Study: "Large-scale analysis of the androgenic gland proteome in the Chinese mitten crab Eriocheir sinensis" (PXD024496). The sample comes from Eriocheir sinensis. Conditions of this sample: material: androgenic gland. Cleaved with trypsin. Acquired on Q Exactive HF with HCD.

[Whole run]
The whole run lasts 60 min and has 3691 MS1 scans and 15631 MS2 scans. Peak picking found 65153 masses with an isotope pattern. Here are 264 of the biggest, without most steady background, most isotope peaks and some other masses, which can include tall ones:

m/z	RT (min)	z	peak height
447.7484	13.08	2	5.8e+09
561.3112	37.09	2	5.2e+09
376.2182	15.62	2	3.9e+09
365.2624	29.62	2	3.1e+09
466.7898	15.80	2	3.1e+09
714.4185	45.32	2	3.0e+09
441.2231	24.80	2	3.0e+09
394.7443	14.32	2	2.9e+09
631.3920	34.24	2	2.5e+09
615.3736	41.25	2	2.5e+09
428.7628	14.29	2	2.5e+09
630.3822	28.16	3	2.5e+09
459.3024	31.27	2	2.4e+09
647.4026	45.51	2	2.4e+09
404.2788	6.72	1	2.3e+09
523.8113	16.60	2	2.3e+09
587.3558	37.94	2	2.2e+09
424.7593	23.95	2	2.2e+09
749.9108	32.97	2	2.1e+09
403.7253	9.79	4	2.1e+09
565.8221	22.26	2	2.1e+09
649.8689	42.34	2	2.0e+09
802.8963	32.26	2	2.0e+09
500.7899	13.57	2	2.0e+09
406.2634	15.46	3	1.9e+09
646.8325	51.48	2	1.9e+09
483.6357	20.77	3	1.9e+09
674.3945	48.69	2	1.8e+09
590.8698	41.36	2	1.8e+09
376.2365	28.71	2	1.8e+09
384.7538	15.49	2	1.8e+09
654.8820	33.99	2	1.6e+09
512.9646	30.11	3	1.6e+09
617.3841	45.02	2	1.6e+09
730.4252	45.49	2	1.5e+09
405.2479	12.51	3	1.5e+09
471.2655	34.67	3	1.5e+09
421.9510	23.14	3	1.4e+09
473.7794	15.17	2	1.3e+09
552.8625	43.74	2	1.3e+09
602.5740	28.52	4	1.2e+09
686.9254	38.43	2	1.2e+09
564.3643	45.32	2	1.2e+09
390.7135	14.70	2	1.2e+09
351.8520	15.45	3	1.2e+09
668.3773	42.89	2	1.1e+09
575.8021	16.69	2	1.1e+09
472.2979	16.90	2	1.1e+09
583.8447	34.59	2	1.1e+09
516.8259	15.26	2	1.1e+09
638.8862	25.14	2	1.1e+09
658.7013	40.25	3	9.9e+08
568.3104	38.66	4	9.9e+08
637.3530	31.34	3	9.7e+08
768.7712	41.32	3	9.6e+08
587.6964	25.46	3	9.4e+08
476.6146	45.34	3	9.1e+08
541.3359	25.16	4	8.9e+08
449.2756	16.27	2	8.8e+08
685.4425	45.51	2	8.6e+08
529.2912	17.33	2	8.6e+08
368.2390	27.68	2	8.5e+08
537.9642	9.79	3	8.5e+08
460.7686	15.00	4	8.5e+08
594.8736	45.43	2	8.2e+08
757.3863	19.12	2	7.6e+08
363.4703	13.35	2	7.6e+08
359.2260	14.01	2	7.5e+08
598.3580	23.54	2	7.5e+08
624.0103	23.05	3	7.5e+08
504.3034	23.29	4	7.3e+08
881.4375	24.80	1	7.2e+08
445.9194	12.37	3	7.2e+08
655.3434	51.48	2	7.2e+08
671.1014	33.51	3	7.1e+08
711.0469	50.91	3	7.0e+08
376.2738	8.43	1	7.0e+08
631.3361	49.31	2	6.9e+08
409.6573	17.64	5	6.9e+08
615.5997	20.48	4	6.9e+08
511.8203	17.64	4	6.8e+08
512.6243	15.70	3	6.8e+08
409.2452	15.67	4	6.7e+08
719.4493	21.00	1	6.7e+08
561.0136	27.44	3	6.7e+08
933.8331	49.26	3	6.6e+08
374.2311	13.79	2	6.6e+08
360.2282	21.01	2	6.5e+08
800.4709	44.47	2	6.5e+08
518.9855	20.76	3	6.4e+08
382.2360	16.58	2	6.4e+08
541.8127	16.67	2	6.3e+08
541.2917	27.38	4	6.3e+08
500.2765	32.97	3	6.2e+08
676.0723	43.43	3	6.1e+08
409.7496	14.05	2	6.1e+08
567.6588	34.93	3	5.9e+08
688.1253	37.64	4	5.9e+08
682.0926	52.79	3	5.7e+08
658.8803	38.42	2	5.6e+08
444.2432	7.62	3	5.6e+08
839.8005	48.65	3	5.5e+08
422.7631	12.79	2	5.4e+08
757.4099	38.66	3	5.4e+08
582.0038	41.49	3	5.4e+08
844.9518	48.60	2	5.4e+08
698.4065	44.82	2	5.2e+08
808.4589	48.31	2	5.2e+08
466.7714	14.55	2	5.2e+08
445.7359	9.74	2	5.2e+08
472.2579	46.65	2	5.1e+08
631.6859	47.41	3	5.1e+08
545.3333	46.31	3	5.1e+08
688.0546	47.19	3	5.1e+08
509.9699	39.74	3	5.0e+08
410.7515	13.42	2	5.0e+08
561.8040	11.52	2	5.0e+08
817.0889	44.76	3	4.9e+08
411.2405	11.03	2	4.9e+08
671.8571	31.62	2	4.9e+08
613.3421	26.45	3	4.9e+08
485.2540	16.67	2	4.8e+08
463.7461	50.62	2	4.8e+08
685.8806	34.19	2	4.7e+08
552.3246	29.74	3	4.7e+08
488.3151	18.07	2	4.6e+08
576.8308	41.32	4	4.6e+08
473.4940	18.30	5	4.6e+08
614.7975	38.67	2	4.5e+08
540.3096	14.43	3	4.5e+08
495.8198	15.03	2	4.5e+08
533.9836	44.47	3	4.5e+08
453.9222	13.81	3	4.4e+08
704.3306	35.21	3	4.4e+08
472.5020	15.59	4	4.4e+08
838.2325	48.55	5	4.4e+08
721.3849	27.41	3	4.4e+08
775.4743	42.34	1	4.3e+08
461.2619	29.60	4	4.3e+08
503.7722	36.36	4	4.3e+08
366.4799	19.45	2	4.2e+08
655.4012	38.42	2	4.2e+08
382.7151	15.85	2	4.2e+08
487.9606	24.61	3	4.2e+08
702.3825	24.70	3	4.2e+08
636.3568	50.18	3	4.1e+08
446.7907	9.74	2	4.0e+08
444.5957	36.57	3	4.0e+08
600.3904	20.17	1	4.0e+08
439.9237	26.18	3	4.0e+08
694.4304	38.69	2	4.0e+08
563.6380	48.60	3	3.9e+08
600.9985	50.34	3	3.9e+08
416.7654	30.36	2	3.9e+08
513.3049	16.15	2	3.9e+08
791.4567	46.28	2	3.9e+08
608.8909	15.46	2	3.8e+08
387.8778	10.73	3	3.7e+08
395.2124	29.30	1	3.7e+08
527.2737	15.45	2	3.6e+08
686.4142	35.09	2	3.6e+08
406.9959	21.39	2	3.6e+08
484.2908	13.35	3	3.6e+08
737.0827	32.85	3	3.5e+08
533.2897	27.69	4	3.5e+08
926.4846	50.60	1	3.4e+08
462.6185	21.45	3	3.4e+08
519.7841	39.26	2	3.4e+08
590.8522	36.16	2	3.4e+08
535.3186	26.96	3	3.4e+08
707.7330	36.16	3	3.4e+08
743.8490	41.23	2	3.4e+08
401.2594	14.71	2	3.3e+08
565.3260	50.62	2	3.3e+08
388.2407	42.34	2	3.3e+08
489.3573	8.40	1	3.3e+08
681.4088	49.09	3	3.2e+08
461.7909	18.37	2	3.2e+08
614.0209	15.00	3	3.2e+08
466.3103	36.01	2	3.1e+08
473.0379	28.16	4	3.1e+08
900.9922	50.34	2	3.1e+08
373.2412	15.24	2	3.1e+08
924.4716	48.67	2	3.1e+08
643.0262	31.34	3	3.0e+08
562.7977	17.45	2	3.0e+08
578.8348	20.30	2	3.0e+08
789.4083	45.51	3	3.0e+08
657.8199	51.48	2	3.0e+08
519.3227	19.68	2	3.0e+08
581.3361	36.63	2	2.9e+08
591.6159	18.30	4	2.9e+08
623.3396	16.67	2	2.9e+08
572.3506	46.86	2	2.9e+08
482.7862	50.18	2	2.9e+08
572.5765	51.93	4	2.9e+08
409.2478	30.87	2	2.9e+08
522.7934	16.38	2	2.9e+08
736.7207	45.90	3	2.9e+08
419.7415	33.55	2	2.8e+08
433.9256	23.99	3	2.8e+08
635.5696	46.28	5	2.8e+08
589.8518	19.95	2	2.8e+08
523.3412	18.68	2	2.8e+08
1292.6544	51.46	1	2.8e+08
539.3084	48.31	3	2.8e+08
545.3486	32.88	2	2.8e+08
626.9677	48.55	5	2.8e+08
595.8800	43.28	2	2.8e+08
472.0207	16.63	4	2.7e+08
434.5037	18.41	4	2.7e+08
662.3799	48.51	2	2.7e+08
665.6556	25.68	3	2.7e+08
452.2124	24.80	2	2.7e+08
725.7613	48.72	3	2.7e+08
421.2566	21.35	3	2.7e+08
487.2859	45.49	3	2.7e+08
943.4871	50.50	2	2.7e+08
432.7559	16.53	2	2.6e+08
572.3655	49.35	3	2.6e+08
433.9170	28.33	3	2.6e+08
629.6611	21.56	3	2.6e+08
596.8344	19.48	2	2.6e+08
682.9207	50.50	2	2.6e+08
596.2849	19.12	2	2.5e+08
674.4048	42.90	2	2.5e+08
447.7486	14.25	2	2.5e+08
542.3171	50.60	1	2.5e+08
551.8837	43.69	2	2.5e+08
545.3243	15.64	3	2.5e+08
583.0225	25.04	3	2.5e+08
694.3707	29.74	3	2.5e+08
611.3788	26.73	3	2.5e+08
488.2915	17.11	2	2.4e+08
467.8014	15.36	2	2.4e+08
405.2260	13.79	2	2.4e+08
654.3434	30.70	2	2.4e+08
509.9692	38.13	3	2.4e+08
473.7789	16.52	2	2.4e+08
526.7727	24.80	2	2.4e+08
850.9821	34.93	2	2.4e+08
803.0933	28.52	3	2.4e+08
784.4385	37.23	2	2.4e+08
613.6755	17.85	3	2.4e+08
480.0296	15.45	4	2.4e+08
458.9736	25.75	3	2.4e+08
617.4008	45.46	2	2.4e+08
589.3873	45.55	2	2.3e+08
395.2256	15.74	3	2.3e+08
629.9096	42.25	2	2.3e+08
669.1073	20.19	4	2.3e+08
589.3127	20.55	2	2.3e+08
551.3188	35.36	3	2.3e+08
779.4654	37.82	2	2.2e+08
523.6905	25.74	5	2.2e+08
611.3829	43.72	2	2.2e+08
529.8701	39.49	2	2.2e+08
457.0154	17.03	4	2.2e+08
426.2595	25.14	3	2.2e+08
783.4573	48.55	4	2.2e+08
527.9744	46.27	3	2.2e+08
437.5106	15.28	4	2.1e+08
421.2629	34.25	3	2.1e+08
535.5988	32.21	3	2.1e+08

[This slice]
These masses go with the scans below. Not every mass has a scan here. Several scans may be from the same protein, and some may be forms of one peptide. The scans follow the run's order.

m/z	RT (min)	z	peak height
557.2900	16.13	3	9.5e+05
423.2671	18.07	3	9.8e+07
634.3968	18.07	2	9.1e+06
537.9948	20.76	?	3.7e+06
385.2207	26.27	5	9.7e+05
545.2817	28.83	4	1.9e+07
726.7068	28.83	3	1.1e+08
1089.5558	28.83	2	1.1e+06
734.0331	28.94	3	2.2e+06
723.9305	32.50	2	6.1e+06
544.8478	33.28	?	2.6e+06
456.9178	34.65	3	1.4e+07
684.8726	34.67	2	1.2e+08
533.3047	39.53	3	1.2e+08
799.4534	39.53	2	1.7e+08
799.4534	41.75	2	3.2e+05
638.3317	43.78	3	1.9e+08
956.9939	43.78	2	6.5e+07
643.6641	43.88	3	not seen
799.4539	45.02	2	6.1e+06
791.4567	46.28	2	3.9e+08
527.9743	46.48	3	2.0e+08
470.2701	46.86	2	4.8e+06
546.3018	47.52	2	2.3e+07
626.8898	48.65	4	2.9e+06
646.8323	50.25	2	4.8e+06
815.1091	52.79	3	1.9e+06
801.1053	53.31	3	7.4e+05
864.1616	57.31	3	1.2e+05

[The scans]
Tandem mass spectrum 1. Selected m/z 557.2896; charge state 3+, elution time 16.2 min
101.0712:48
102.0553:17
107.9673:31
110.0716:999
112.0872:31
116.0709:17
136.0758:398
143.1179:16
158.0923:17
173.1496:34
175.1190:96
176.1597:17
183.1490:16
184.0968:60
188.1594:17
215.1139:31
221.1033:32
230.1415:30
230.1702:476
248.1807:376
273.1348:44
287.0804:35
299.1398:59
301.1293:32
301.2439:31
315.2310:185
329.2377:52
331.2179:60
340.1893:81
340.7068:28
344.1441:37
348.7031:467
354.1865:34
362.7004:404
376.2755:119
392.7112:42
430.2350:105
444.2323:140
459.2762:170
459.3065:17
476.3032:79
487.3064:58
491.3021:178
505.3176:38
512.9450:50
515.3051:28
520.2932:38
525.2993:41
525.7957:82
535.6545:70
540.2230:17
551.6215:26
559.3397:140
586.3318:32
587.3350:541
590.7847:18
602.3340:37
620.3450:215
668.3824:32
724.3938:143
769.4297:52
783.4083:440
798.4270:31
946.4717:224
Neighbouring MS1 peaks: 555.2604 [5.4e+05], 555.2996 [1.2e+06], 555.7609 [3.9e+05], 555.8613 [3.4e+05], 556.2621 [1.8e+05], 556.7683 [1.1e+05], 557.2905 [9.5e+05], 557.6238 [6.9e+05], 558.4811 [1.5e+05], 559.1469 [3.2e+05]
Sequence: (+229.16)-TQQHYYEK(+229.16)D
Reliability: 99%
Runners-up: nothing close
Assigned peaks: {"101.0712": "imm. Q", "102.0553": "imm. E", "110.0716": "imm. H", "136.0758": "imm. Y", "230.1702": "tag ion", "273.1348": "internal HY-CO", "301.1293": "internal HY", "331.2179": "b1", "354.1865": "b4-NH3²⁺", "362.7004": "b4²⁺", "444.2323": "b5²⁺", "459.2762": "b2", "487.3064": "internal EK(+229.16)", "491.3021": "y2", "559.3397": "a3", "587.3350": "b3", "602.3340": "y3-H2O", "620.3450": "y3", "724.3938": "b4", "783.4083": "y4", "946.4717": "y5"}

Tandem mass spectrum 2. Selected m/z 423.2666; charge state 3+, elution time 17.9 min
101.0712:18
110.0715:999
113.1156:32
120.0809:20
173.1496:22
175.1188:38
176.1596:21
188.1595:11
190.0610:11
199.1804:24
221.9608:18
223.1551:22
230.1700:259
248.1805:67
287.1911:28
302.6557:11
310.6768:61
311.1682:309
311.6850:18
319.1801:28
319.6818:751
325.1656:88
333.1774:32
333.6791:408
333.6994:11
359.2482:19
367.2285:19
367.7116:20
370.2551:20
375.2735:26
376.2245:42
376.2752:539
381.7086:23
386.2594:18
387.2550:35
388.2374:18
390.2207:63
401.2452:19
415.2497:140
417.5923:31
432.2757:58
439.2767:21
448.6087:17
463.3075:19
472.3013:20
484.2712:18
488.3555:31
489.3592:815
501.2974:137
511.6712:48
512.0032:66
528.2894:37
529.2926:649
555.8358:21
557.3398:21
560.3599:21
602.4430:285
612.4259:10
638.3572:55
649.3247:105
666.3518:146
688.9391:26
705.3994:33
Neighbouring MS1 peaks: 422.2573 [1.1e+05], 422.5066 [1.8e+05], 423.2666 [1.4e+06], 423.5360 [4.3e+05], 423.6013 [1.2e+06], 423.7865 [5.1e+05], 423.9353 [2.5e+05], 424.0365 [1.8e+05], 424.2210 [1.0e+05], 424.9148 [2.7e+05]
Sequence: (+229.16)-GQNHLIK(+229.16)
Reliability: 99%
Runners-up: nothing close
Assigned peaks: {"101.0712": "imm. Q", "110.0715": "imm. H", "230.1700": "tag ion", "287.1911": "b1", "325.1656": "b4-NH3²⁺", "333.6791": "b4²⁺", "359.2482": "y1-NH3", "370.2551": "y4²⁺", "376.2752": "y1", "381.7086": "b5-NH3²⁺", "387.2550": "a2", "390.2207": "b5²⁺", "415.2497": "b2", "417.5923": "parent-NH3³⁺", "489.3592": "y2", "501.2974": "a3", "529.2926": "b3", "602.4430": "y3", "638.3572": "a4", "649.3247": "b4-NH3", "666.3518": "b4"}

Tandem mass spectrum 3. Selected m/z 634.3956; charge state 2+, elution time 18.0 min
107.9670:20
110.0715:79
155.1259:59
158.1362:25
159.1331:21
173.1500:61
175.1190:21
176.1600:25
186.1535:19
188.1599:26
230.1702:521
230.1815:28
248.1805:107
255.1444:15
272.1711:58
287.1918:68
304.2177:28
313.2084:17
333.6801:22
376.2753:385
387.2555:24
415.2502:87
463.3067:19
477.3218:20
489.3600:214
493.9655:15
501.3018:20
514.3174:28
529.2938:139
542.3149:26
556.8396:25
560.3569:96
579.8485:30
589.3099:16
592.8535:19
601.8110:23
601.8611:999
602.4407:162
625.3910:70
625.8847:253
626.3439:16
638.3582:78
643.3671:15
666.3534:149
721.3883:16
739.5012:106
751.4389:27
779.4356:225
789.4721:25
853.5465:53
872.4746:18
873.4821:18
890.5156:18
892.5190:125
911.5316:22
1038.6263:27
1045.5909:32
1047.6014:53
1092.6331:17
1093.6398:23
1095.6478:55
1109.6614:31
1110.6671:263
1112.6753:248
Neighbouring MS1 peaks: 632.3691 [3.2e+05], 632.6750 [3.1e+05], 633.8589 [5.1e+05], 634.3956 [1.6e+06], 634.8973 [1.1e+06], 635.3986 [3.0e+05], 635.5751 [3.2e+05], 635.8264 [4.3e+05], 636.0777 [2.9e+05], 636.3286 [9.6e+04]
Same neutral mass as scan 2, in a different charge state and at about the same time. Shared peaks include that scan's b1, b2, b3, b4, b4²⁺, y1, y2 and y3.
Sequence: (+229.16)-GQNHLIK(+229.16)
Reliability: 98%
Runners-up: nothing close
Assigned peaks: {"110.0715": "imm. H", "230.1702": "tag ion", "287.1918": "b1", "333.6801": "b4²⁺", "376.2753": "y1", "387.2555": "a2", "415.2502": "b2", "489.3600": "y2", "501.3018": "a3", "529.2938": "b3", "602.4407": "y3", "625.3910": "parent-H2O²⁺", "625.8847": "parent-NH3²⁺", "638.3582": "a4", "666.3534": "b4", "739.5012": "y4", "751.4389": "a5", "779.4356": "b5", "853.5465": "y5", "892.5190": "b6"}

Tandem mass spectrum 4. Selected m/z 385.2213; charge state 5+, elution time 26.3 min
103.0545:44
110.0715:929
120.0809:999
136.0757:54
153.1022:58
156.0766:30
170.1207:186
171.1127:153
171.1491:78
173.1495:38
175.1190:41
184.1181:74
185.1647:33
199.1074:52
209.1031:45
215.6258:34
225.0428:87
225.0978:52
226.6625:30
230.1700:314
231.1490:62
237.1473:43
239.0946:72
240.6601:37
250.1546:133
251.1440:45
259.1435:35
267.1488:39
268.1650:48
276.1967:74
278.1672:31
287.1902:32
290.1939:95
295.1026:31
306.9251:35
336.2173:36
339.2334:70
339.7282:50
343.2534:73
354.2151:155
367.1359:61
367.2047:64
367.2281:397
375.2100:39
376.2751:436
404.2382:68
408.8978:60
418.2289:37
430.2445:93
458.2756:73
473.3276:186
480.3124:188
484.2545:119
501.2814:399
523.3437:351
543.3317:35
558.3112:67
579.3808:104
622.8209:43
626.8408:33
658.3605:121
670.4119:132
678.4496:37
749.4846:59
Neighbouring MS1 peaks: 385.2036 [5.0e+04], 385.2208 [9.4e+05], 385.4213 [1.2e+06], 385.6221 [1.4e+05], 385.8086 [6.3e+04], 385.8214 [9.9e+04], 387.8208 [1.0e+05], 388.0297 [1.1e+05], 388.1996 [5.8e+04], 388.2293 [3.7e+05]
Sequence: (+229.16)-HIVVAHN(+0.98)NHFFK(+229.16)
Reliability: 75%
Runners-up: (+229.16)-HIVVAHNN(+0.98)HFFK(+229.16) (prob. 20%)
Assigned peaks for the first candidate: {"110.0715": "imm. H", "120.0809": "imm. F", "171.1127": "internal VA", "184.1181": "b1²⁺", "209.1031": "internal AH", "230.1700": "tag ion", "240.6601": "b2²⁺", "290.1939": "b3²⁺", "339.2334": "a1", "339.7282": "b4²⁺", "367.1359": "internal HN(+0.98)N", "367.2281": "b1", "376.2751": "y1", "404.2382": "y4²⁺", "418.2289": "b9³⁺", "480.3124": "b2", "523.3437": "y2", "558.3112": "b8²⁺", "579.3808": "b3", "622.8209": "y8²⁺", "626.8408": "b9²⁺", "670.4119": "y3", "678.4496": "b4", "749.4846": "b5"}

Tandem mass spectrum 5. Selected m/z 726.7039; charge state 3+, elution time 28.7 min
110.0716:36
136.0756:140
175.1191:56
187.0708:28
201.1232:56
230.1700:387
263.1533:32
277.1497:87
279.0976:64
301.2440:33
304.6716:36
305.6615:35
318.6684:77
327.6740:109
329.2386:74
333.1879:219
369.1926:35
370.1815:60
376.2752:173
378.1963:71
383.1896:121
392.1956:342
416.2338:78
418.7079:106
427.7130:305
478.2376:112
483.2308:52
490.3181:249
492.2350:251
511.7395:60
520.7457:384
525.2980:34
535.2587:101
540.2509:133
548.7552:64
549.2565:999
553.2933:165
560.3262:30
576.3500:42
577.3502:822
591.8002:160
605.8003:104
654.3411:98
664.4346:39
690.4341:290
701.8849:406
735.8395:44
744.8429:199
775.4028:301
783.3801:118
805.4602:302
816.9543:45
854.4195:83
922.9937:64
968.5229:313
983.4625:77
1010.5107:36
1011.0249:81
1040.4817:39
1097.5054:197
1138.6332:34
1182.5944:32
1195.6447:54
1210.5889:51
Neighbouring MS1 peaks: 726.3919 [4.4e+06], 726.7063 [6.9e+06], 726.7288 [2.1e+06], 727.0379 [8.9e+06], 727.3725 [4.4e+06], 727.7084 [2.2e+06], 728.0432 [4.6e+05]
Sequence: (+229.16)-GEHTEAEGGIYDISNK(+229.16)
Reliability: 99%
Runners-up: nothing close
Assigned peaks: {"110.0716": "imm. H", "136.0756": "imm. Y", "187.0708": "internal EG", "201.1232": "internal IS", "230.1700": "tag ion", "277.1497": "b3²⁺", "279.0976": "internal YD", "318.6684": "b4-H2O²⁺", "327.6740": "b4²⁺", "376.2752": "y1", "383.1896": "b5-H2O²⁺", "392.1956": "b5²⁺", "416.2338": "b2", "418.7079": "b6-H2O²⁺", "427.7130": "b6²⁺", "483.2308": "b7-H2O²⁺", "490.3181": "y2", "492.2350": "b7²⁺", "511.7395": "b8-H2O²⁺", "520.7457": "b8²⁺", "525.2980": "a3", "540.2509": "b9-H2O²⁺", "549.2565": "b9²⁺", "553.2933": "b3", "560.3262": "y3-NH3", "577.3502": "y3", "605.8003": "b10²⁺", "654.3411": "b4", "690.4341": "y4", "735.8395": "b12-H2O²⁺", "744.8429": "b12²⁺", "783.3801": "b5", "805.4602": "y5", "854.4195": "b6", "968.5229": "y6", "983.4625": "b7", "1040.4817": "b8", "1097.5054": "b9", "1138.6332": "y8", "1182.5944": "a10", "1195.6447": "y9", "1210.5889": "b10"}

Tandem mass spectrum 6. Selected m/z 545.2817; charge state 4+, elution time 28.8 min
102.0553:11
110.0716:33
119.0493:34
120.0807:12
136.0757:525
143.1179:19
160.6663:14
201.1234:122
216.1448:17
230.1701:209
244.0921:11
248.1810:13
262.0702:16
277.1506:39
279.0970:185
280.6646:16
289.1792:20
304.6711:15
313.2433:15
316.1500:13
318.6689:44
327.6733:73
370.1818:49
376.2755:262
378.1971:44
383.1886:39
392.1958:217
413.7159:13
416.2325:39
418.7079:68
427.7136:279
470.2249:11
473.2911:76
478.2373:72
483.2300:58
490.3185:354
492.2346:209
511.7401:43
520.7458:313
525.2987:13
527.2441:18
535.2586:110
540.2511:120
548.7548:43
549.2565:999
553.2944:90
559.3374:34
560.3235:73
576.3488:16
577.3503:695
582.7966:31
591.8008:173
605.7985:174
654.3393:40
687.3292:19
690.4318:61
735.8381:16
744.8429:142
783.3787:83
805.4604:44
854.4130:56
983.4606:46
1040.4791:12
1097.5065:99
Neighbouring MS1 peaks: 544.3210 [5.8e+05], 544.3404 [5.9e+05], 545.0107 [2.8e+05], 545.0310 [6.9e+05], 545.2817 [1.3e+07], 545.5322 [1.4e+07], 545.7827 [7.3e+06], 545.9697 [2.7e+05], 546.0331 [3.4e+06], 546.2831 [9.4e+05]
Same neutral mass as scan 5, in a different charge state and at about the same time. Shared peaks include that scan's b9²⁺, b10²⁺, b12²⁺, y1, y2, y3, y4 and y5.
Sequence: (+229.16)-GEHTEAEGGIYDISNK(+229.16)
Reliability: 99%
Runners-up: nothing close
Assigned peaks: {"102.0553": "imm. E", "110.0716": "imm. H", "136.0757": "imm. Y", "201.1234": "internal IS", "230.1701": "tag ion", "244.0921": "internal EGG", "277.1506": "b3²⁺", "279.0970": "internal YD", "280.6646": "y3-NH3²⁺", "289.1792": "y3²⁺", "316.1500": "internal DIS", "318.6689": "b4-H2O²⁺", "327.6733": "b4²⁺", "376.2755": "y1", "383.1886": "b5-H2O²⁺", "392.1958": "b5²⁺", "416.2325": "b2", "418.7079": "b6-H2O²⁺", "427.7136": "b6²⁺", "473.2911": "y2-NH3", "483.2300": "b7-H2O²⁺", "490.3185": "y2", "492.2346": "b7²⁺", "511.7401": "b8-H2O²⁺", "520.7458": "b8²⁺", "525.2987": "a3", "540.2511": "b9-H2O²⁺", "549.2565": "b9²⁺", "553.2944": "b3", "559.3374": "y3-H2O", "560.3235": "y3-NH3", "577.3503": "y3", "605.7985": "b10²⁺", "654.3393": "b4", "687.3292": "b11²⁺", "690.4318": "y4", "735.8381": "b12-H2O²⁺", "744.8429": "b12²⁺", "783.3787": "b5", "805.4604": "y5", "854.4130": "b6", "983.4606": "b7", "1040.4791": "b8", "1097.5065": "b9"}

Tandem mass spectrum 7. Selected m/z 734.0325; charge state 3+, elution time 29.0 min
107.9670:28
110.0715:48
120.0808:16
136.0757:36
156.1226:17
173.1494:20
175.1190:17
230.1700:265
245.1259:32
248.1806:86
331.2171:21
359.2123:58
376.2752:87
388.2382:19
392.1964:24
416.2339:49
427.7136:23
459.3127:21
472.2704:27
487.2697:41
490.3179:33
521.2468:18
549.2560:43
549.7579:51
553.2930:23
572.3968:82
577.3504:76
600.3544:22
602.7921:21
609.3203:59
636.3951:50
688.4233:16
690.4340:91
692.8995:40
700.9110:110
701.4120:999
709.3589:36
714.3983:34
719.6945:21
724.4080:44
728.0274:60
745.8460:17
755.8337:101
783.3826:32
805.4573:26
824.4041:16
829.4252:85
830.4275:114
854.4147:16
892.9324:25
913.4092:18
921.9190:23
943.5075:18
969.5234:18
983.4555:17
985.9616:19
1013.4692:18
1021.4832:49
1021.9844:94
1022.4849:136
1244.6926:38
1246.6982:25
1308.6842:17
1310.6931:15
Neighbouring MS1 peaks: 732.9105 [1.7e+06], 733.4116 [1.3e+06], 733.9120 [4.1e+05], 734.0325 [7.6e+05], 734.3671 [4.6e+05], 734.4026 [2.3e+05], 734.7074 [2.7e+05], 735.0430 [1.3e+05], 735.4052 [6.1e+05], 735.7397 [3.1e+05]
Relative to scan 6, this peptide measures about 21.98 Da heavier. The peaks in common include scan 6's b6, b6²⁺, b7, b9²⁺, y1, y2, y3 and y4. Shifted by that mass, divided by the ion's charge: that scan's b12²⁺ to 755.8337.
Sequence: (+229.16)-GEHTEAEGGIYDISNK(+229.16) with a sodium ion in place of a proton (+21.982 Da) (unlocalised)
Reliability: 90%
Runners-up: nothing close
Assigned peaks: {"110.0715": "imm. H", "136.0757": "imm. Y", "230.1700": "tag ion", "376.2752": "y1", "388.2382": "a2", "392.1964": "b5²⁺", "416.2339": "b2", "427.7136": "b6²⁺", "490.3179": "y2", "549.2560": "b9²⁺", "549.7579": "b9²⁺ iso1", "553.2930": "b3", "577.3504": "y3", "609.3203": "y9²⁺", "690.4340": "y4", "709.3589": "y11²⁺", "728.0274": "parent-H2O³⁺", "755.8337": "b12²⁺", "783.3826": "b5", "824.4041": "y13²⁺", "854.4147": "b6", "892.9324": "y14²⁺", "983.4555": "b7"}

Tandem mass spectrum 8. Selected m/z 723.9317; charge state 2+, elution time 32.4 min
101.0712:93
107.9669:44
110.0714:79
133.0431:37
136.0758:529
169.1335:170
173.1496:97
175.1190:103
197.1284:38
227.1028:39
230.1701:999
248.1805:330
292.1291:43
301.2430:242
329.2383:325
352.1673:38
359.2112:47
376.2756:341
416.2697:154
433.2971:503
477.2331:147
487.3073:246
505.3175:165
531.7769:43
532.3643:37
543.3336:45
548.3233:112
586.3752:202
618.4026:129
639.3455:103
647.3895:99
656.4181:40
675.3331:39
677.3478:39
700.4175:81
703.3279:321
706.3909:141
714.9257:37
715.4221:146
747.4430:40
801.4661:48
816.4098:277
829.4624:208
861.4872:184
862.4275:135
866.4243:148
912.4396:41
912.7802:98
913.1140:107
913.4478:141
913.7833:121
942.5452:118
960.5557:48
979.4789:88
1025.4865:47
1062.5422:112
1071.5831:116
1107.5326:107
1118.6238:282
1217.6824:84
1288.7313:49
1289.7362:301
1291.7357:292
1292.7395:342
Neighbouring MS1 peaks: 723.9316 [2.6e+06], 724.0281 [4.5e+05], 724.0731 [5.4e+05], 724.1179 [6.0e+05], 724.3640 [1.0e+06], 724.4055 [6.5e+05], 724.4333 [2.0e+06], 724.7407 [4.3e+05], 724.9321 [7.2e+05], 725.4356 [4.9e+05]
Sequence: (+229.16)-VSAVNEIEK(+229.16)
Reliability: 99%
Runners-up: nothing close
Assigned peaks: {"230.1701": "tag ion", "301.2430": "a1", "329.2383": "b1", "376.2756": "y1", "416.2697": "b2", "487.3073": "b3", "505.3175": "y2", "586.3752": "b4", "618.4026": "y3", "700.4175": "b5", "714.9257": "parent-H2O²⁺", "715.4221": "parent-NH3²⁺", "747.4430": "y4", "801.4661": "a6", "829.4624": "b6", "861.4872": "y5", "942.5452": "b7", "960.5557": "y6", "1071.5831": "b8", "1118.6238": "y8"}

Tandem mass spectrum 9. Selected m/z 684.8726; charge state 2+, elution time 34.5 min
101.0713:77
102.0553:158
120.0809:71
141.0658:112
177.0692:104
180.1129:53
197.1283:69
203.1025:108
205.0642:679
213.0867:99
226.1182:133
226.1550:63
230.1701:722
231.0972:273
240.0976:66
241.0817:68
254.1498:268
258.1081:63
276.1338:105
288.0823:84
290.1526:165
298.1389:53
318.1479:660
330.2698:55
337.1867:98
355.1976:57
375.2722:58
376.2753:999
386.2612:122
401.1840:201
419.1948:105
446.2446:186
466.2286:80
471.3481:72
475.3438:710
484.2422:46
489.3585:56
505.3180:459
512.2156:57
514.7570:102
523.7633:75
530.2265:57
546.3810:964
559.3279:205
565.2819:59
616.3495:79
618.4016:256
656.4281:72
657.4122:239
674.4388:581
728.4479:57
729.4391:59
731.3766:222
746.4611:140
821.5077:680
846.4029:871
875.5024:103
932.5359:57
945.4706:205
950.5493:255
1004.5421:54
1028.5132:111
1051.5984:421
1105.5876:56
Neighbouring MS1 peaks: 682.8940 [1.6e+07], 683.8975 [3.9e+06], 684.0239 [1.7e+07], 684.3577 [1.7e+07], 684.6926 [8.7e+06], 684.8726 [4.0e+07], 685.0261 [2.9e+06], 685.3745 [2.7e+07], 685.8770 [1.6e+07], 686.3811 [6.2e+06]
Sequence: M(+15.99)GLTEFQAVK(+229.16)
Reliability: 99%
Runners-up: nothing close
Assigned peaks: {"101.0713": "imm. Q", "102.0553": "imm. E", "120.0809": "imm. F", "141.0658": "b2-CH4SO", "177.0692": "a2", "203.1025": "internal TE-CO", "205.0642": "b2", "213.0867": "internal TE-H2O", "230.1701": "tag ion", "231.0972": "internal TE", "254.1498": "b3-CH4SO", "276.1338": "internal FQ", "290.1526": "a3", "318.1479": "b3", "355.1976": "b4-CH4SO", "376.2753": "y1", "401.1840": "b4-H2O", "419.1948": "b4", "475.3438": "y2", "484.2422": "b5-CH4SO", "530.2265": "b5-H2O", "546.3810": "y3", "656.4281": "y4-H2O", "657.4122": "y4-NH3", "674.4388": "y4", "821.5077": "y5", "932.5359": "y6-H2O", "950.5493": "y6", "1051.5984": "y7"}

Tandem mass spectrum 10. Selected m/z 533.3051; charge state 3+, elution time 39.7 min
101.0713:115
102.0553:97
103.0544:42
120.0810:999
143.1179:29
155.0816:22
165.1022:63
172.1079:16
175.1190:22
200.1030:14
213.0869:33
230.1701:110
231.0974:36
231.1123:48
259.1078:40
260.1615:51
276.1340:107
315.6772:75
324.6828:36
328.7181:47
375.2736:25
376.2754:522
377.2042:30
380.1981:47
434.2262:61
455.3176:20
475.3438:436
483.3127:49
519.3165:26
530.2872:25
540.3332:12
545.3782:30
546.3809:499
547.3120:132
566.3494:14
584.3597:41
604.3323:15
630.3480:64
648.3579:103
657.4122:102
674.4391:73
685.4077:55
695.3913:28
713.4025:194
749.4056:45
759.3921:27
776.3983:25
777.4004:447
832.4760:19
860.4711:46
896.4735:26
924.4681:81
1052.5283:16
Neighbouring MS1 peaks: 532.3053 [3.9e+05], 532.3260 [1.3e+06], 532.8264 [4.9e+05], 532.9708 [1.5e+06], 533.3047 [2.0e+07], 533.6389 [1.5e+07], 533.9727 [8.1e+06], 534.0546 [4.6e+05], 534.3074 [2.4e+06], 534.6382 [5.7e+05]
Against scan 9, this peptide measures about 229.16 Da heavier. Recurring here: that scan's y1, y2, y3 and y4. Shifted by that mass: that scan's b2 to 434.2262, b3 to 547.3120, b4 to 648.3579.
Sequence: (+229.16)-M(+15.99)GLTEFQAVK(+229.16)
Reliability: 99%
Runners-up: nothing close
Assigned peaks: {"101.0713": "imm. Q", "102.0553": "imm. E", "120.0810": "imm. F", "172.1079": "internal QA-CO", "200.1030": "internal QA", "213.0869": "internal TE-H2O", "230.1701": "tag ion", "231.0974": "internal TE", "276.1340": "internal FQ", "376.2754": "y1", "377.2042": "b1", "434.2262": "b2", "475.3438": "y2", "483.3127": "b3-CH4SO", "519.3165": "a3", "546.3809": "y3", "547.3120": "b3", "584.3597": "b4-CH4SO", "630.3480": "b4-H2O", "648.3579": "b4", "657.4122": "y4-NH3", "674.4391": "y4", "713.4025": "b5-CH4SO", "749.4056": "a5", "759.3921": "b5-H2O", "777.4004": "b5", "860.4711": "b6-CH4SO", "896.4735": "a6", "924.4681": "b6", "1052.5283": "b7"}

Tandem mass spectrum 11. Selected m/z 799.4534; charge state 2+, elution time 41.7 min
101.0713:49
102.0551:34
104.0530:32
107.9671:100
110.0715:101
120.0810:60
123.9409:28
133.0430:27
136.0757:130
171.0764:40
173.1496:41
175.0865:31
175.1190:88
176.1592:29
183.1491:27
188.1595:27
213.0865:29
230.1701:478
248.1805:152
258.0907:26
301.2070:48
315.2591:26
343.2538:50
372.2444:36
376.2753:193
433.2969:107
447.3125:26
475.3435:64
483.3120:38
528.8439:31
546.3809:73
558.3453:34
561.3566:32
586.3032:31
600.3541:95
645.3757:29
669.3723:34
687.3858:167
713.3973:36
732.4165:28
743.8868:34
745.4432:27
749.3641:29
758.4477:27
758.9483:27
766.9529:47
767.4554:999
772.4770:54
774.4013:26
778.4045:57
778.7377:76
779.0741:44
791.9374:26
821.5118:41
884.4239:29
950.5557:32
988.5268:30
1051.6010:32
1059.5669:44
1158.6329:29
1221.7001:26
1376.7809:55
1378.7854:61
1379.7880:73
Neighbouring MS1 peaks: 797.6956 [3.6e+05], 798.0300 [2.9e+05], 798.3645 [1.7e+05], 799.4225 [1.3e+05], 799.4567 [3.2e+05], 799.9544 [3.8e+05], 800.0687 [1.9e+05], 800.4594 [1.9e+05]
Same neutral mass as scan 10, in a different charge state, but 2 min later. Recurring here: that scan's y1, y2 and y3.
Sequence: (+229.16)-M(+15.99)GLTEFQAVK(+229.16)
Reliability: 90%
Runners-up: nothing close
Assigned peaks: {"101.0713": "imm. Q", "102.0551": "imm. E", "104.0530": "imm. M", "120.0810": "imm. F", "230.1701": "tag ion", "376.2753": "y1", "475.3435": "y2", "483.3120": "b3-CH4SO", "546.3809": "y3", "767.4554": "parent-CH4SO²⁺", "821.5118": "y5", "950.5557": "y6", "988.5268": "b7-CH4SO", "1051.6010": "y7", "1059.5669": "b8-CH4SO", "1158.6329": "b9-CH4SO", "1221.7001": "y9"}

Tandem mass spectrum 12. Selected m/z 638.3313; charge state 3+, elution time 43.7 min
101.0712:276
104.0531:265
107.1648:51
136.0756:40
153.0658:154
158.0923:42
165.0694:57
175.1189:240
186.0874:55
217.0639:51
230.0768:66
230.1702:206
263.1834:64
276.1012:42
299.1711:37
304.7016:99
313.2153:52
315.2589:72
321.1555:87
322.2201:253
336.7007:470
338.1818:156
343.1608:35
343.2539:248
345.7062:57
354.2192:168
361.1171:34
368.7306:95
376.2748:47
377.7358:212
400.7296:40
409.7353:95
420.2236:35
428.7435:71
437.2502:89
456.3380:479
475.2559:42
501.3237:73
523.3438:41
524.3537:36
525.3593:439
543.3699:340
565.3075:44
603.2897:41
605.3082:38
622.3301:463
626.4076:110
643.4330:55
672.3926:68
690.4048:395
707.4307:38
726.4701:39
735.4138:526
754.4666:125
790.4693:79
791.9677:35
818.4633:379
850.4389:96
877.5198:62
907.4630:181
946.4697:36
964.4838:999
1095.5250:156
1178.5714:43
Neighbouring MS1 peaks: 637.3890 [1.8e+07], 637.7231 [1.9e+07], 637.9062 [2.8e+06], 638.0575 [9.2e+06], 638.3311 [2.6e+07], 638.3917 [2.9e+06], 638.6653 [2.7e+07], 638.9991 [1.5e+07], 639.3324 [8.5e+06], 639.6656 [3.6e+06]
Sequence: (+229.16)-IISM(+15.99)QMGGDLGQVYR
Reliability: 99%
Runners-up: nothing close
Assigned peaks: {"101.0712": "imm. Q", "104.0531": "imm. M", "136.0756": "imm. Y", "158.0923": "y1-NH3", "175.1189": "y1", "186.0874": "internal GQ", "230.0768": "internal GGD", "230.1702": "tag ion", "276.1012": "internal M(+15.99)Q", "299.1711": "internal LGQ", "315.2589": "a1", "321.1555": "y2-NH3", "338.1818": "y2", "343.1608": "internal GGDL", "343.2539": "b1", "361.1171": "internal MGGD", "420.2236": "y3-NH3", "437.2502": "y3", "456.3380": "b2", "525.3593": "b3-H2O", "543.3699": "b3", "565.3075": "y4", "603.2897": "y11-H2O²⁺", "605.3082": "y5-NH3", "622.3301": "y5", "626.4076": "b4-CH4SO", "672.3926": "b4-H2O", "690.4048": "b4", "735.4138": "y6", "754.4666": "b5-CH4SO", "790.4693": "a5", "818.4633": "b5", "850.4389": "y7", "907.4630": "y8", "946.4697": "y9-H2O", "964.4838": "y9", "1095.5250": "y10", "1178.5714": "b9"}

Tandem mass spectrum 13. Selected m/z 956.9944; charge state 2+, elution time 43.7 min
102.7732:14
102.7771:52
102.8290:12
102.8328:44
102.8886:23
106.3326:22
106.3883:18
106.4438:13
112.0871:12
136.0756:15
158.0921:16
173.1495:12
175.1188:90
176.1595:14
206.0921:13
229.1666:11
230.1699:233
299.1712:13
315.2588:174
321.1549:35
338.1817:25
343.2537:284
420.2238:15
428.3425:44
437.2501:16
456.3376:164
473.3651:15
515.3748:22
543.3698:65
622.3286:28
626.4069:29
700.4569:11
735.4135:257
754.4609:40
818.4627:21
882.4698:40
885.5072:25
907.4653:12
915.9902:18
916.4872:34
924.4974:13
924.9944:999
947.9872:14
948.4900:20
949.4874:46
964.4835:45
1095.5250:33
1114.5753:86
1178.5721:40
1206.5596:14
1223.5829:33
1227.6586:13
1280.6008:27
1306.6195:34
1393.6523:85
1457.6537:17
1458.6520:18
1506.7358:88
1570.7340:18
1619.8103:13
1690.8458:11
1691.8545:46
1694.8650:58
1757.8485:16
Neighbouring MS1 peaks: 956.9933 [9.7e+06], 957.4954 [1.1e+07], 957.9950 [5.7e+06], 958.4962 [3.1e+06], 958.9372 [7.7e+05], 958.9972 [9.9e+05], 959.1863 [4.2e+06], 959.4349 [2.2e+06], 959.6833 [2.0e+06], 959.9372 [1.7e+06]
Same neutral mass as scan 12, at another charge and at about the same time. Recurring here: that scan's y1, y2, y3, y5, y6, y8, y9 and y10.
Sequence: (+229.16)-IISM(+15.99)QMGGDLGQVYR
Reliability: 99%
Runners-up: nothing close
Assigned peaks: {"112.0871": "imm. R-NH3", "136.0756": "imm. Y", "158.0921": "y1-NH3", "175.1188": "y1", "230.1699": "tag ion", "299.1712": "internal LGQ", "315.2588": "a1", "321.1549": "y2-NH3", "338.1817": "y2", "343.2537": "b1", "420.2238": "y3-NH3", "428.3425": "a2", "437.2501": "y3", "456.3376": "b2", "515.3748": "a3", "543.3698": "b3", "622.3286": "y5", "626.4069": "b4-CH4SO", "735.4135": "y6", "754.4609": "b5-CH4SO", "818.4627": "b5", "885.5072": "b6-CH4SO", "907.4653": "y8", "924.9944": "parent-CH4SO²⁺", "947.9872": "parent-H2O²⁺", "948.4900": "parent-H2O²⁺ iso1", "964.4835": "y9", "1095.5250": "y10", "1114.5753": "b9-CH4SO", "1178.5721": "b9", "1206.5596": "y11-NH3", "1223.5829": "y11", "1227.6586": "b10-CH4SO", "1306.6195": "y12-CH4SO", "1393.6523": "y13-CH4SO", "1457.6537": "y13", "1458.6520": "y13 iso1", "1506.7358": "y14-CH4SO", "1570.7340": "y14"}

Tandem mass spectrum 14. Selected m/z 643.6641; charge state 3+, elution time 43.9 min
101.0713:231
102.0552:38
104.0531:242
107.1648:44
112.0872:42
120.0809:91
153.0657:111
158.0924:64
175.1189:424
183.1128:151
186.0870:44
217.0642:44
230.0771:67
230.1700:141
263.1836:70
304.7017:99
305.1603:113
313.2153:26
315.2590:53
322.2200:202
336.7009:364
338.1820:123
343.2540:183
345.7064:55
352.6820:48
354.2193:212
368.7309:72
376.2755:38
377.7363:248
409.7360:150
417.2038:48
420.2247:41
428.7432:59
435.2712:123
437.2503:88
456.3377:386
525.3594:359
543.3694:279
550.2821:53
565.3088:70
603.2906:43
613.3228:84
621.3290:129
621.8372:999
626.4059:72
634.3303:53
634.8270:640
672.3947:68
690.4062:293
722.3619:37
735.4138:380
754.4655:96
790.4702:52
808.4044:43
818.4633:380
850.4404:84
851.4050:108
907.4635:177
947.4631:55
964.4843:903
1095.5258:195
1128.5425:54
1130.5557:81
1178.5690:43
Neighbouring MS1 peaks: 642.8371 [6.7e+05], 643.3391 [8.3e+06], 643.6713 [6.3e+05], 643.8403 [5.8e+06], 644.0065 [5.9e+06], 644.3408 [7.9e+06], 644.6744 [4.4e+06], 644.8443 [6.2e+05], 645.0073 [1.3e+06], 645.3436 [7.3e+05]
Relative to scan 13, this peptide measures about 16.00 Da heavier. The peaks in common include scan 13's b3, b5, y1, y2, y3, y6, y8 and y9.
Sequence: (+229.16)-IISM(+15.99)QM(+15.99)GGDLGQVYR
Reliability: 99%
Runners-up: nothing close
Assigned peaks: {"101.0713": "imm. Q", "104.0531": "imm. M", "112.0872": "imm. R-NH3", "158.0924": "y1-NH3", "175.1189": "y1", "186.0870": "internal GQ", "230.0771": "internal GGD", "230.1700": "tag ion", "315.2590": "a1", "338.1820": "y2", "343.2540": "b1", "420.2247": "y3-NH3", "437.2503": "y3", "456.3377": "b2", "525.3594": "b3-H2O", "543.3694": "b3", "565.3088": "y4", "626.4059": "b4-CH4SO", "672.3947": "b4-H2O", "690.4062": "b4", "735.4138": "y6", "754.4655": "b5-CH4SO", "790.4702": "a5", "818.4633": "b5", "850.4404": "y7", "907.4635": "y8", "947.4631": "y9-NH3", "964.4843": "y9"}

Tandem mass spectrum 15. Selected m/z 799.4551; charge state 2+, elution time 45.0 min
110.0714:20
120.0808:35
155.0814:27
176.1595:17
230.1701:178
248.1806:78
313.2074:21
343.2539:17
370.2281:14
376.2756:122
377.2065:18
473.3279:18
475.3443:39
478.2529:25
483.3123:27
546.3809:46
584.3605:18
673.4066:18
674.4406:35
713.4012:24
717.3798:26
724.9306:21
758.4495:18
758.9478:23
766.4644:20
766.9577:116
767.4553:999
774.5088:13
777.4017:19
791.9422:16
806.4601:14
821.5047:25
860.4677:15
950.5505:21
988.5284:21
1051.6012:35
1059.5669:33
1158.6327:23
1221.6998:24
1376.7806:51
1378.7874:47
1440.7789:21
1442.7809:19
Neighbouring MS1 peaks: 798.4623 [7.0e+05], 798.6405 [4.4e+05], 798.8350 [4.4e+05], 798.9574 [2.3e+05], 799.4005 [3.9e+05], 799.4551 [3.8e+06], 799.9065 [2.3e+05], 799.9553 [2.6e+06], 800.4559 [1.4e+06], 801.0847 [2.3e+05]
Same neutral mass as scan 10, at another charge, but 5 min later. Recurring here: scan 10's b1, b5, y1, y2, y3 and y4.
Sequence: (+229.16)-M(+15.99)GLTEFQAVK(+229.16)
Reliability: 99%
Runners-up: nothing close
Assigned peaks: {"120.0808": "imm. F", "230.1701": "tag ion", "370.2281": "b2-CH4SO", "376.2756": "y1", "377.2065": "b1", "475.3443": "y2", "483.3123": "b3-CH4SO", "546.3809": "y3", "584.3605": "b4-CH4SO", "674.4406": "y4", "713.4012": "b5-CH4SO", "767.4553": "parent-CH4SO²⁺", "777.4017": "b5", "821.5047": "y5", "860.4677": "b6-CH4SO", "950.5505": "y6", "988.5284": "b7-CH4SO", "1051.6012": "y7", "1059.5669": "b8-CH4SO", "1158.6327": "b9-CH4SO", "1221.6998": "y9"}

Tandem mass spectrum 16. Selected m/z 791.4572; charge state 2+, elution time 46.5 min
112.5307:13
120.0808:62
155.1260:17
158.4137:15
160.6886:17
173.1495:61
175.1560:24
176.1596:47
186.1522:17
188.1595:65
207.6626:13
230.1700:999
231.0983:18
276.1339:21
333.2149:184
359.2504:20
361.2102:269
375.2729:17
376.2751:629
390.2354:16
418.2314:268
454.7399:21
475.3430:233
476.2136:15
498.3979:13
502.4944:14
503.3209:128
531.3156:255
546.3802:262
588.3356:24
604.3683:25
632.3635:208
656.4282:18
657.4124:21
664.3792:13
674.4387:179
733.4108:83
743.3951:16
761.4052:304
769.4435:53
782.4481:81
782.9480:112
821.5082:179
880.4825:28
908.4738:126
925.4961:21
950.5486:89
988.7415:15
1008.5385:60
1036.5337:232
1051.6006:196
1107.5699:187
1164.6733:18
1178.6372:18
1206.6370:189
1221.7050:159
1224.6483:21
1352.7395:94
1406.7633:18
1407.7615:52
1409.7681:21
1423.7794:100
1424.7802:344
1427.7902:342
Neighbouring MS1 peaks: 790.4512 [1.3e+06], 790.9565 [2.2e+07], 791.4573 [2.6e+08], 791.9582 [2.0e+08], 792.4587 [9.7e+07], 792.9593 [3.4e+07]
Against scan 11, the neutral mass is about 15.99 Da lighter. The peaks in common include that scan's y1, y2, y3, y5, y6, y7 and y9.
Sequence: (+229.16)-MGLTEFQAVK(+229.16)
Reliability: 99%
Runners-up: nothing close
Assigned peaks: {"120.0808": "imm. F", "230.1700": "tag ion", "231.0983": "internal TE", "276.1339": "internal FQ", "333.2149": "a1", "359.2504": "y1-NH3", "361.2102": "b1", "376.2751": "y1", "390.2354": "a2", "418.2314": "b2", "475.3430": "y2", "476.2136": "internal EFQA", "503.3209": "a3", "531.3156": "b3", "546.3802": "y3", "604.3683": "a4", "632.3635": "b4", "656.4282": "y4-H2O", "657.4124": "y4-NH3", "674.4387": "y4", "733.4108": "a5", "743.3951": "b5-H2O", "761.4052": "b5", "782.4481": "parent-H2O²⁺", "782.9480": "parent-NH3²⁺", "821.5082": "y5", "880.4825": "a6", "908.4738": "b6", "950.5486": "y6", "1008.5385": "a7", "1036.5337": "b7", "1051.6006": "y7", "1107.5699": "b8", "1164.6733": "y8", "1178.6372": "a9", "1206.6370": "b9", "1221.7050": "y9"}

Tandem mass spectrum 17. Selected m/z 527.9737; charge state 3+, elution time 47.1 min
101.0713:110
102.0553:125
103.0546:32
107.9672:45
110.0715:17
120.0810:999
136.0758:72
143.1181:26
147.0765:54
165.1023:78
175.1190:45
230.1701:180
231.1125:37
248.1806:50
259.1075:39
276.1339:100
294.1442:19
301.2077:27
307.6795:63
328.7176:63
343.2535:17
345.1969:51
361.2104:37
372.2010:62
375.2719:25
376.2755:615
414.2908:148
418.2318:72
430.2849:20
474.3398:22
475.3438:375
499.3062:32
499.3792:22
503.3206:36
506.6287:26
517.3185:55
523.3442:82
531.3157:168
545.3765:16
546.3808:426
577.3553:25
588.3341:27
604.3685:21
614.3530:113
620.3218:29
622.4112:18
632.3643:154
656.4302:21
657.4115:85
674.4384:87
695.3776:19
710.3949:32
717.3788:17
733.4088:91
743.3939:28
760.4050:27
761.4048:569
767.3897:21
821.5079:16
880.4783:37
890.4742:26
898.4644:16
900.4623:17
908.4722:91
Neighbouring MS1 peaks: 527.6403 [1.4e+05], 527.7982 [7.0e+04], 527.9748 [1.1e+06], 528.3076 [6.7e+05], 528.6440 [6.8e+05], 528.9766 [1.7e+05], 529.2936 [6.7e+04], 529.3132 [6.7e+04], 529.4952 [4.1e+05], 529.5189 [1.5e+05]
Same neutral mass as scan 16, in a different charge state. Recurring here: that scan's b4, b5, b6, y1, y2, y3, y4 and y5.
Sequence: (+229.16)-MGLTEFQAVK(+229.16)
Reliability: 99%
Runners-up: nothing close
Assigned peaks: {"101.0713": "imm. Q", "102.0553": "imm. E", "120.0810": "imm. F", "230.1701": "tag ion", "276.1339": "internal FQ", "361.2104": "b1", "376.2755": "y1", "418.2318": "b2", "475.3438": "y2", "503.3206": "a3", "531.3157": "b3", "546.3808": "y3", "604.3685": "a4", "614.3530": "b4-H2O", "632.3643": "b4", "656.4302": "y4-H2O", "657.4115": "y4-NH3", "674.4384": "y4", "733.4088": "a5", "743.3939": "b5-H2O", "761.4048": "b5", "821.5079": "y5", "880.4783": "a6", "908.4722": "b6"}

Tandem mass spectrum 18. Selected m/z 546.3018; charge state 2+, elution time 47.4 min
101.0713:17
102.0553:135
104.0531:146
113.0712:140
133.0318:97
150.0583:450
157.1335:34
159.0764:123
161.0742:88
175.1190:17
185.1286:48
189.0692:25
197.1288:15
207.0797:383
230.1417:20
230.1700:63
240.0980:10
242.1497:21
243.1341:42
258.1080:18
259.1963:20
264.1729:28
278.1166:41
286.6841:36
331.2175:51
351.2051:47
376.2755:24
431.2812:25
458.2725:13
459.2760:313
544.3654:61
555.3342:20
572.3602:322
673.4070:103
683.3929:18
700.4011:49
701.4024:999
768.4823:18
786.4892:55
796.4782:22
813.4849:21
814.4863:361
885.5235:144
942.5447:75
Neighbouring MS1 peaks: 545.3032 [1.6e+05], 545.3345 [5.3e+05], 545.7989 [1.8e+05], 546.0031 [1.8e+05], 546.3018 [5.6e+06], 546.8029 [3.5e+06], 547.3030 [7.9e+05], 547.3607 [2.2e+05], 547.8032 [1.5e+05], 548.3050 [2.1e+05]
Sequence: (+229.16)-TQLELAGM
Reliability: 98%
Runners-up: nothing close
Assigned peaks: {"101.0713": "imm. Q", "102.0553": "imm. E", "104.0531": "imm. M", "150.0583": "y1", "157.1335": "internal LA-CO", "185.1286": "internal LA", "189.0692": "y2-H2O", "207.0797": "y2", "230.1700": "tag ion", "242.1497": "internal QL", "243.1341": "internal LE", "278.1166": "y3", "331.2175": "b1", "431.2812": "a2", "459.2760": "b2", "544.3654": "a3", "555.3342": "b3-NH3", "572.3602": "b3", "673.4070": "a4", "683.3929": "b4-H2O", "701.4024": "b4", "786.4892": "a5", "796.4782": "b5-H2O", "814.4863": "b5", "885.5235": "b6", "942.5447": "b7"}

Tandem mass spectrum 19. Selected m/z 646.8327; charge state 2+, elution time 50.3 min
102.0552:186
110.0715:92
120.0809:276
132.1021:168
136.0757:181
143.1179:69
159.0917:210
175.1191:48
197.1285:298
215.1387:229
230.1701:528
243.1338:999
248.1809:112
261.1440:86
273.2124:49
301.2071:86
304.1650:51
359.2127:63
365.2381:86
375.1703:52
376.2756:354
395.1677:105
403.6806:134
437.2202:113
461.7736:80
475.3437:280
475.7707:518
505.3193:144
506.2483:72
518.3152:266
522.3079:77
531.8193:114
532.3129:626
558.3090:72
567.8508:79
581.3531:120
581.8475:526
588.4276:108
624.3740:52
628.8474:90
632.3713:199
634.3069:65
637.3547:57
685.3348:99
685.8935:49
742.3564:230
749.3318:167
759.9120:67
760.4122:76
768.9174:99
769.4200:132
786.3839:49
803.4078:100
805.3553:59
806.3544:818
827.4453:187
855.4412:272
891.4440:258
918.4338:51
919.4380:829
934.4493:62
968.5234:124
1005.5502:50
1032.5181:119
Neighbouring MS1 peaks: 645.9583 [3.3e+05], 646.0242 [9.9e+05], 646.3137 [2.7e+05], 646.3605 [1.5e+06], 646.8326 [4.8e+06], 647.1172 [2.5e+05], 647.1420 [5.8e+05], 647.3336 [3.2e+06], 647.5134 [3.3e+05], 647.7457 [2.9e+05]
Sequence: (+229.16)-EM(+15.99)QDGILEL
Reliability: 99%
Runners-up: nothing close
Assigned peaks: {"102.0552": "imm. E", "132.1021": "y1", "230.1701": "tag ion", "243.1338": "y2-H2O", "261.1440": "y2", "359.2127": "b1", "506.2483": "b2", "634.3069": "b3", "685.3348": "b4-CH4SO", "742.3564": "b5-CH4SO", "749.3318": "b4", "806.3544": "b5", "855.4412": "b6-CH4SO", "891.4440": "a6", "919.4380": "b6", "934.4493": "y8", "968.5234": "b7-CH4SO", "1032.5181": "b7"}

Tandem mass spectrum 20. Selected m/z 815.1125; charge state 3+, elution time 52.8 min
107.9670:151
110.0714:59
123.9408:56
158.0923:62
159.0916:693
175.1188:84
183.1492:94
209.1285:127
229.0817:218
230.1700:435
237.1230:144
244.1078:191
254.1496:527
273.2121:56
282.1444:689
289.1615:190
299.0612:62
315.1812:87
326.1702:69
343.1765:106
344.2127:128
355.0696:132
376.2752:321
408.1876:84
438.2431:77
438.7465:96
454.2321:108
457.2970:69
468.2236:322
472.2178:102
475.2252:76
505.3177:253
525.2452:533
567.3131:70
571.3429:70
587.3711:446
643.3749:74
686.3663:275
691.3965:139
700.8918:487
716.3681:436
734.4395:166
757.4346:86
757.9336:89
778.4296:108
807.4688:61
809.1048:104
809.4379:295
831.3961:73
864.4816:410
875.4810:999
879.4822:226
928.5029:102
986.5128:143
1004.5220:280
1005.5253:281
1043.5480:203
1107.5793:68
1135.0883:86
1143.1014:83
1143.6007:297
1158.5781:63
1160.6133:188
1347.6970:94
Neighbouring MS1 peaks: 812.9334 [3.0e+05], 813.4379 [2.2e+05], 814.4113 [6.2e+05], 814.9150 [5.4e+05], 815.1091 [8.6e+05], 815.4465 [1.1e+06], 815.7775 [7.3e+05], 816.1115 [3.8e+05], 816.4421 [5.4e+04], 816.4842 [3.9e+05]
Sequence: (+229.16)-NQIIASTTSNANAVLQIDNAR
Reliability: 90%
Runners-up: nothing close
Assigned peaks: {"158.0923": "y1-NH3", "175.1188": "y1", "230.1700": "tag ion", "344.2127": "b1", "475.2252": "y4", "716.3681": "y6", "809.1048": "parent-H2O³⁺", "809.4379": "parent-NH3³⁺"}

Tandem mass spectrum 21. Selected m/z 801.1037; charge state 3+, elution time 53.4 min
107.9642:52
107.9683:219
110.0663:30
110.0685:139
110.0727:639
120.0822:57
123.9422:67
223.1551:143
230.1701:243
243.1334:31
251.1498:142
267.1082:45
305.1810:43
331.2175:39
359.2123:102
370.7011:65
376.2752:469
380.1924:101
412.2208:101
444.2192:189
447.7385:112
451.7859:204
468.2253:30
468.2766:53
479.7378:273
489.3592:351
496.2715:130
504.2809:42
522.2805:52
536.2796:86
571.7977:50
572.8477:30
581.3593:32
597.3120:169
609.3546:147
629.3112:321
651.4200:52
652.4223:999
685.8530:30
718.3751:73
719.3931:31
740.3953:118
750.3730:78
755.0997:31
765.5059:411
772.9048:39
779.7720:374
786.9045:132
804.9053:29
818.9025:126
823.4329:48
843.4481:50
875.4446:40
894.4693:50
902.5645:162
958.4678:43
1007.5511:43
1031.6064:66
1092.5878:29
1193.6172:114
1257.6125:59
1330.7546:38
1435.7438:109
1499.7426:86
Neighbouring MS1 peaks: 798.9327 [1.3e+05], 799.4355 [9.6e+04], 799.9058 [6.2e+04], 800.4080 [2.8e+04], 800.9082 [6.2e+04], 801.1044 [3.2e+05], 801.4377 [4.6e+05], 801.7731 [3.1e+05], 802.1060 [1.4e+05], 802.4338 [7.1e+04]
Sequence: unassigned

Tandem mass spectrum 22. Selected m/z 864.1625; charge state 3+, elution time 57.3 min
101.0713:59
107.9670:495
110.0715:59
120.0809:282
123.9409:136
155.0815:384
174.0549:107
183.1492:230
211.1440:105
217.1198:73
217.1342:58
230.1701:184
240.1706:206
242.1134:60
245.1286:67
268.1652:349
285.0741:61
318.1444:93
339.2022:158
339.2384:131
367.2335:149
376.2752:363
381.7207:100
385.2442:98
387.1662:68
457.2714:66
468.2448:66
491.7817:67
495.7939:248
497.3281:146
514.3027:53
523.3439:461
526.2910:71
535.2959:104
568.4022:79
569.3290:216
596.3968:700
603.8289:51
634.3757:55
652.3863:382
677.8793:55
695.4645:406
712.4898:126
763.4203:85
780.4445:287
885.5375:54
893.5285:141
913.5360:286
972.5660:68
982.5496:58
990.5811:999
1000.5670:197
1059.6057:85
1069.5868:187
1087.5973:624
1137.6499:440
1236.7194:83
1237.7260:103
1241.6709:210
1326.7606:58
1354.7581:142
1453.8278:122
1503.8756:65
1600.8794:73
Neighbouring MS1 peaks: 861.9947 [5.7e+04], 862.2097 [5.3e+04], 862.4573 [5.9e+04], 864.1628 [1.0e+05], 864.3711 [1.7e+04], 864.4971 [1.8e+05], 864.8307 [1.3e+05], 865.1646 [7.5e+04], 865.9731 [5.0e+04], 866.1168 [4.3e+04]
Sequence: (+229.16)-GPLVVW(+31.99)SSPGLVFPLQEFK(+229.16)
Reliability: 90%
Runners-up: nothing close
Assigned peaks: {"101.0713": "imm. Q", "120.0809": "imm. F", "155.0815": "internal PG", "183.1492": "internal PL-CO", "211.1440": "internal PL", "217.1342": "internal FP-CO", "230.1701": "tag ion", "242.1134": "internal SPG", "245.1286": "internal FP", "268.1652": "internal PGL", "318.1444": "internal VW(+31.99)", "339.2022": "internal PLQ", "367.2335": "internal PGLV", "376.2752": "y1", "381.7207": "y4-H2O²⁺", "468.2448": "internal PLQE", "495.7939": "y6²⁺", "497.3281": "b3", "514.3027": "internal PGLVF", "523.3439": "y2", "568.4022": "a4", "569.3290": "y7²⁺", "596.3968": "b4", "634.3757": "y3-H2O", "652.3863": "y3", "695.4645": "b5", "763.4203": "y4-NH3", "780.4445": "y4", "885.5375": "a6", "893.5285": "y5", "913.5360": "b6", "972.5660": "y6-H2O", "982.5496": "b7-H2O", "990.5811": "y6", "1000.5670": "b7", "1059.6057": "a8", "1069.5868": "b8-H2O", "1087.5973": "b8", "1137.6499": "y7", "1236.7194": "y8", "1237.7260": "y8 iso1", "1241.6709": "b10", "1326.7606": "a11", "1354.7581": "b11", "1453.8278": "b12", "1503.8756": "y11", "1600.8794": "b13"}

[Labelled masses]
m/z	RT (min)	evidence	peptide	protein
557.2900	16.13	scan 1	(+229.16)-TQQHYYEK(+229.16)D	PYGM of Oryctolagus cuniculus, a contaminant
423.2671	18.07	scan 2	(+229.16)-GQNHLIK(+229.16)	Calreticulin (A0A193DUV8)
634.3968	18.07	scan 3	(+229.16)-GQNHLIK(+229.16)	Calreticulin (A0A193DUV8)
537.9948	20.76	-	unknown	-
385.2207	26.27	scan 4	(+229.16)-HIVVAHN(+0.98)NHFFK(+229.16) (site uncertain)	Carnitine O-acetyltransferase (A0A3S7SHI6)
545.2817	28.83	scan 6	(+229.16)-GEHTEAEGGIYDISNK(+229.16)	Arginine kinase (Q9NH48)
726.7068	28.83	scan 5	(+229.16)-GEHTEAEGGIYDISNK(+229.16)	Arginine kinase (Q9NH48)
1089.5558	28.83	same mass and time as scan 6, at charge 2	(+229.16)-GEHTEAEGGIYDISNK(+229.16)	Arginine kinase (Q9NH48)
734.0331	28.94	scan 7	(+229.16)-GEHTEAEGGIYDISNK(+229.16), carrying a sodium ion in place of a proton (+21.982 Da) at an undetermined site	Arginine kinase (Q9NH48)
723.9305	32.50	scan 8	(+229.16)-VSAVNEIEK(+229.16)	Arginine kinase (Q9NH48)
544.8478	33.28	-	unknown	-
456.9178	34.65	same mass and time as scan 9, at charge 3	M(+15.99)GLTEFQAVK(+229.16)	Arginine kinase (Q9NH48)
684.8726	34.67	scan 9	M(+15.99)GLTEFQAVK(+229.16)	Arginine kinase (Q9NH48)
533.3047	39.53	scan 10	(+229.16)-M(+15.99)GLTEFQAVK(+229.16)	Arginine kinase (Q9NH48)
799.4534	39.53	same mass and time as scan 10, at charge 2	(+229.16)-M(+15.99)GLTEFQAVK(+229.16)	Arginine kinase (Q9NH48)
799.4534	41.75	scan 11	(+229.16)-M(+15.99)GLTEFQAVK(+229.16)	Arginine kinase (Q9NH48)
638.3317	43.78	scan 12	(+229.16)-IISM(+15.99)QMGGDLGQVYR	Arginine kinase (Q9NH48)
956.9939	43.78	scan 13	(+229.16)-IISM(+15.99)QMGGDLGQVYR	Arginine kinase (Q9NH48)
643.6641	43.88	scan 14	(+229.16)-IISM(+15.99)QM(+15.99)GGDLGQVYR	Arginine kinase (Q9NH48)
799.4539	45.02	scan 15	(+229.16)-M(+15.99)GLTEFQAVK(+229.16)	Arginine kinase (Q9NH48)
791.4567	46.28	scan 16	(+229.16)-MGLTEFQAVK(+229.16)	Arginine kinase (Q9NH48)
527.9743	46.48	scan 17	(+229.16)-MGLTEFQAVK(+229.16)	Arginine kinase (Q9NH48)
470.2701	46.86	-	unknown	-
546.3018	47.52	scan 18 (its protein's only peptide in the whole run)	(+229.16)-TQLELAGM	Large ribosomal subunit protein uL16 (A0A2D1N4Z9) (rests on one peptide)
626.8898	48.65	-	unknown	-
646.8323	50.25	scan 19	(+229.16)-EM(+15.99)QDGILEL	Arginine kinase (Q9NH48)
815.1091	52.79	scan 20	(+229.16)-NQIIASTTSNANAVLQIDNAR	-
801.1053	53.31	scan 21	unknown	-
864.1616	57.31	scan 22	(+229.16)-GPLVVW(+31.99)SSPGLVFPLQEFK(+229.16)	Carnitine O-acetyltransferase (A0A3S7SHI6)

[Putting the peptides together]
- Scans 4 and 22: 2 peptides of Carnitine O-acetyltransferase (A0A3S7SHI6, Eriocheir sinensis). These scans cover residues 120-138 and 210-221 of its 642 residues.
- Scans 5, 6, 7, 8, 9, 10, 11, 12, 13, 14, 15, 16, 17 and 19: 5 peptides of Arginine kinase (Q9NH48, Eriocheir sinensis). These scans cover residues 230-244, 247-255, 313-328 and 331-349 of its 357 residues.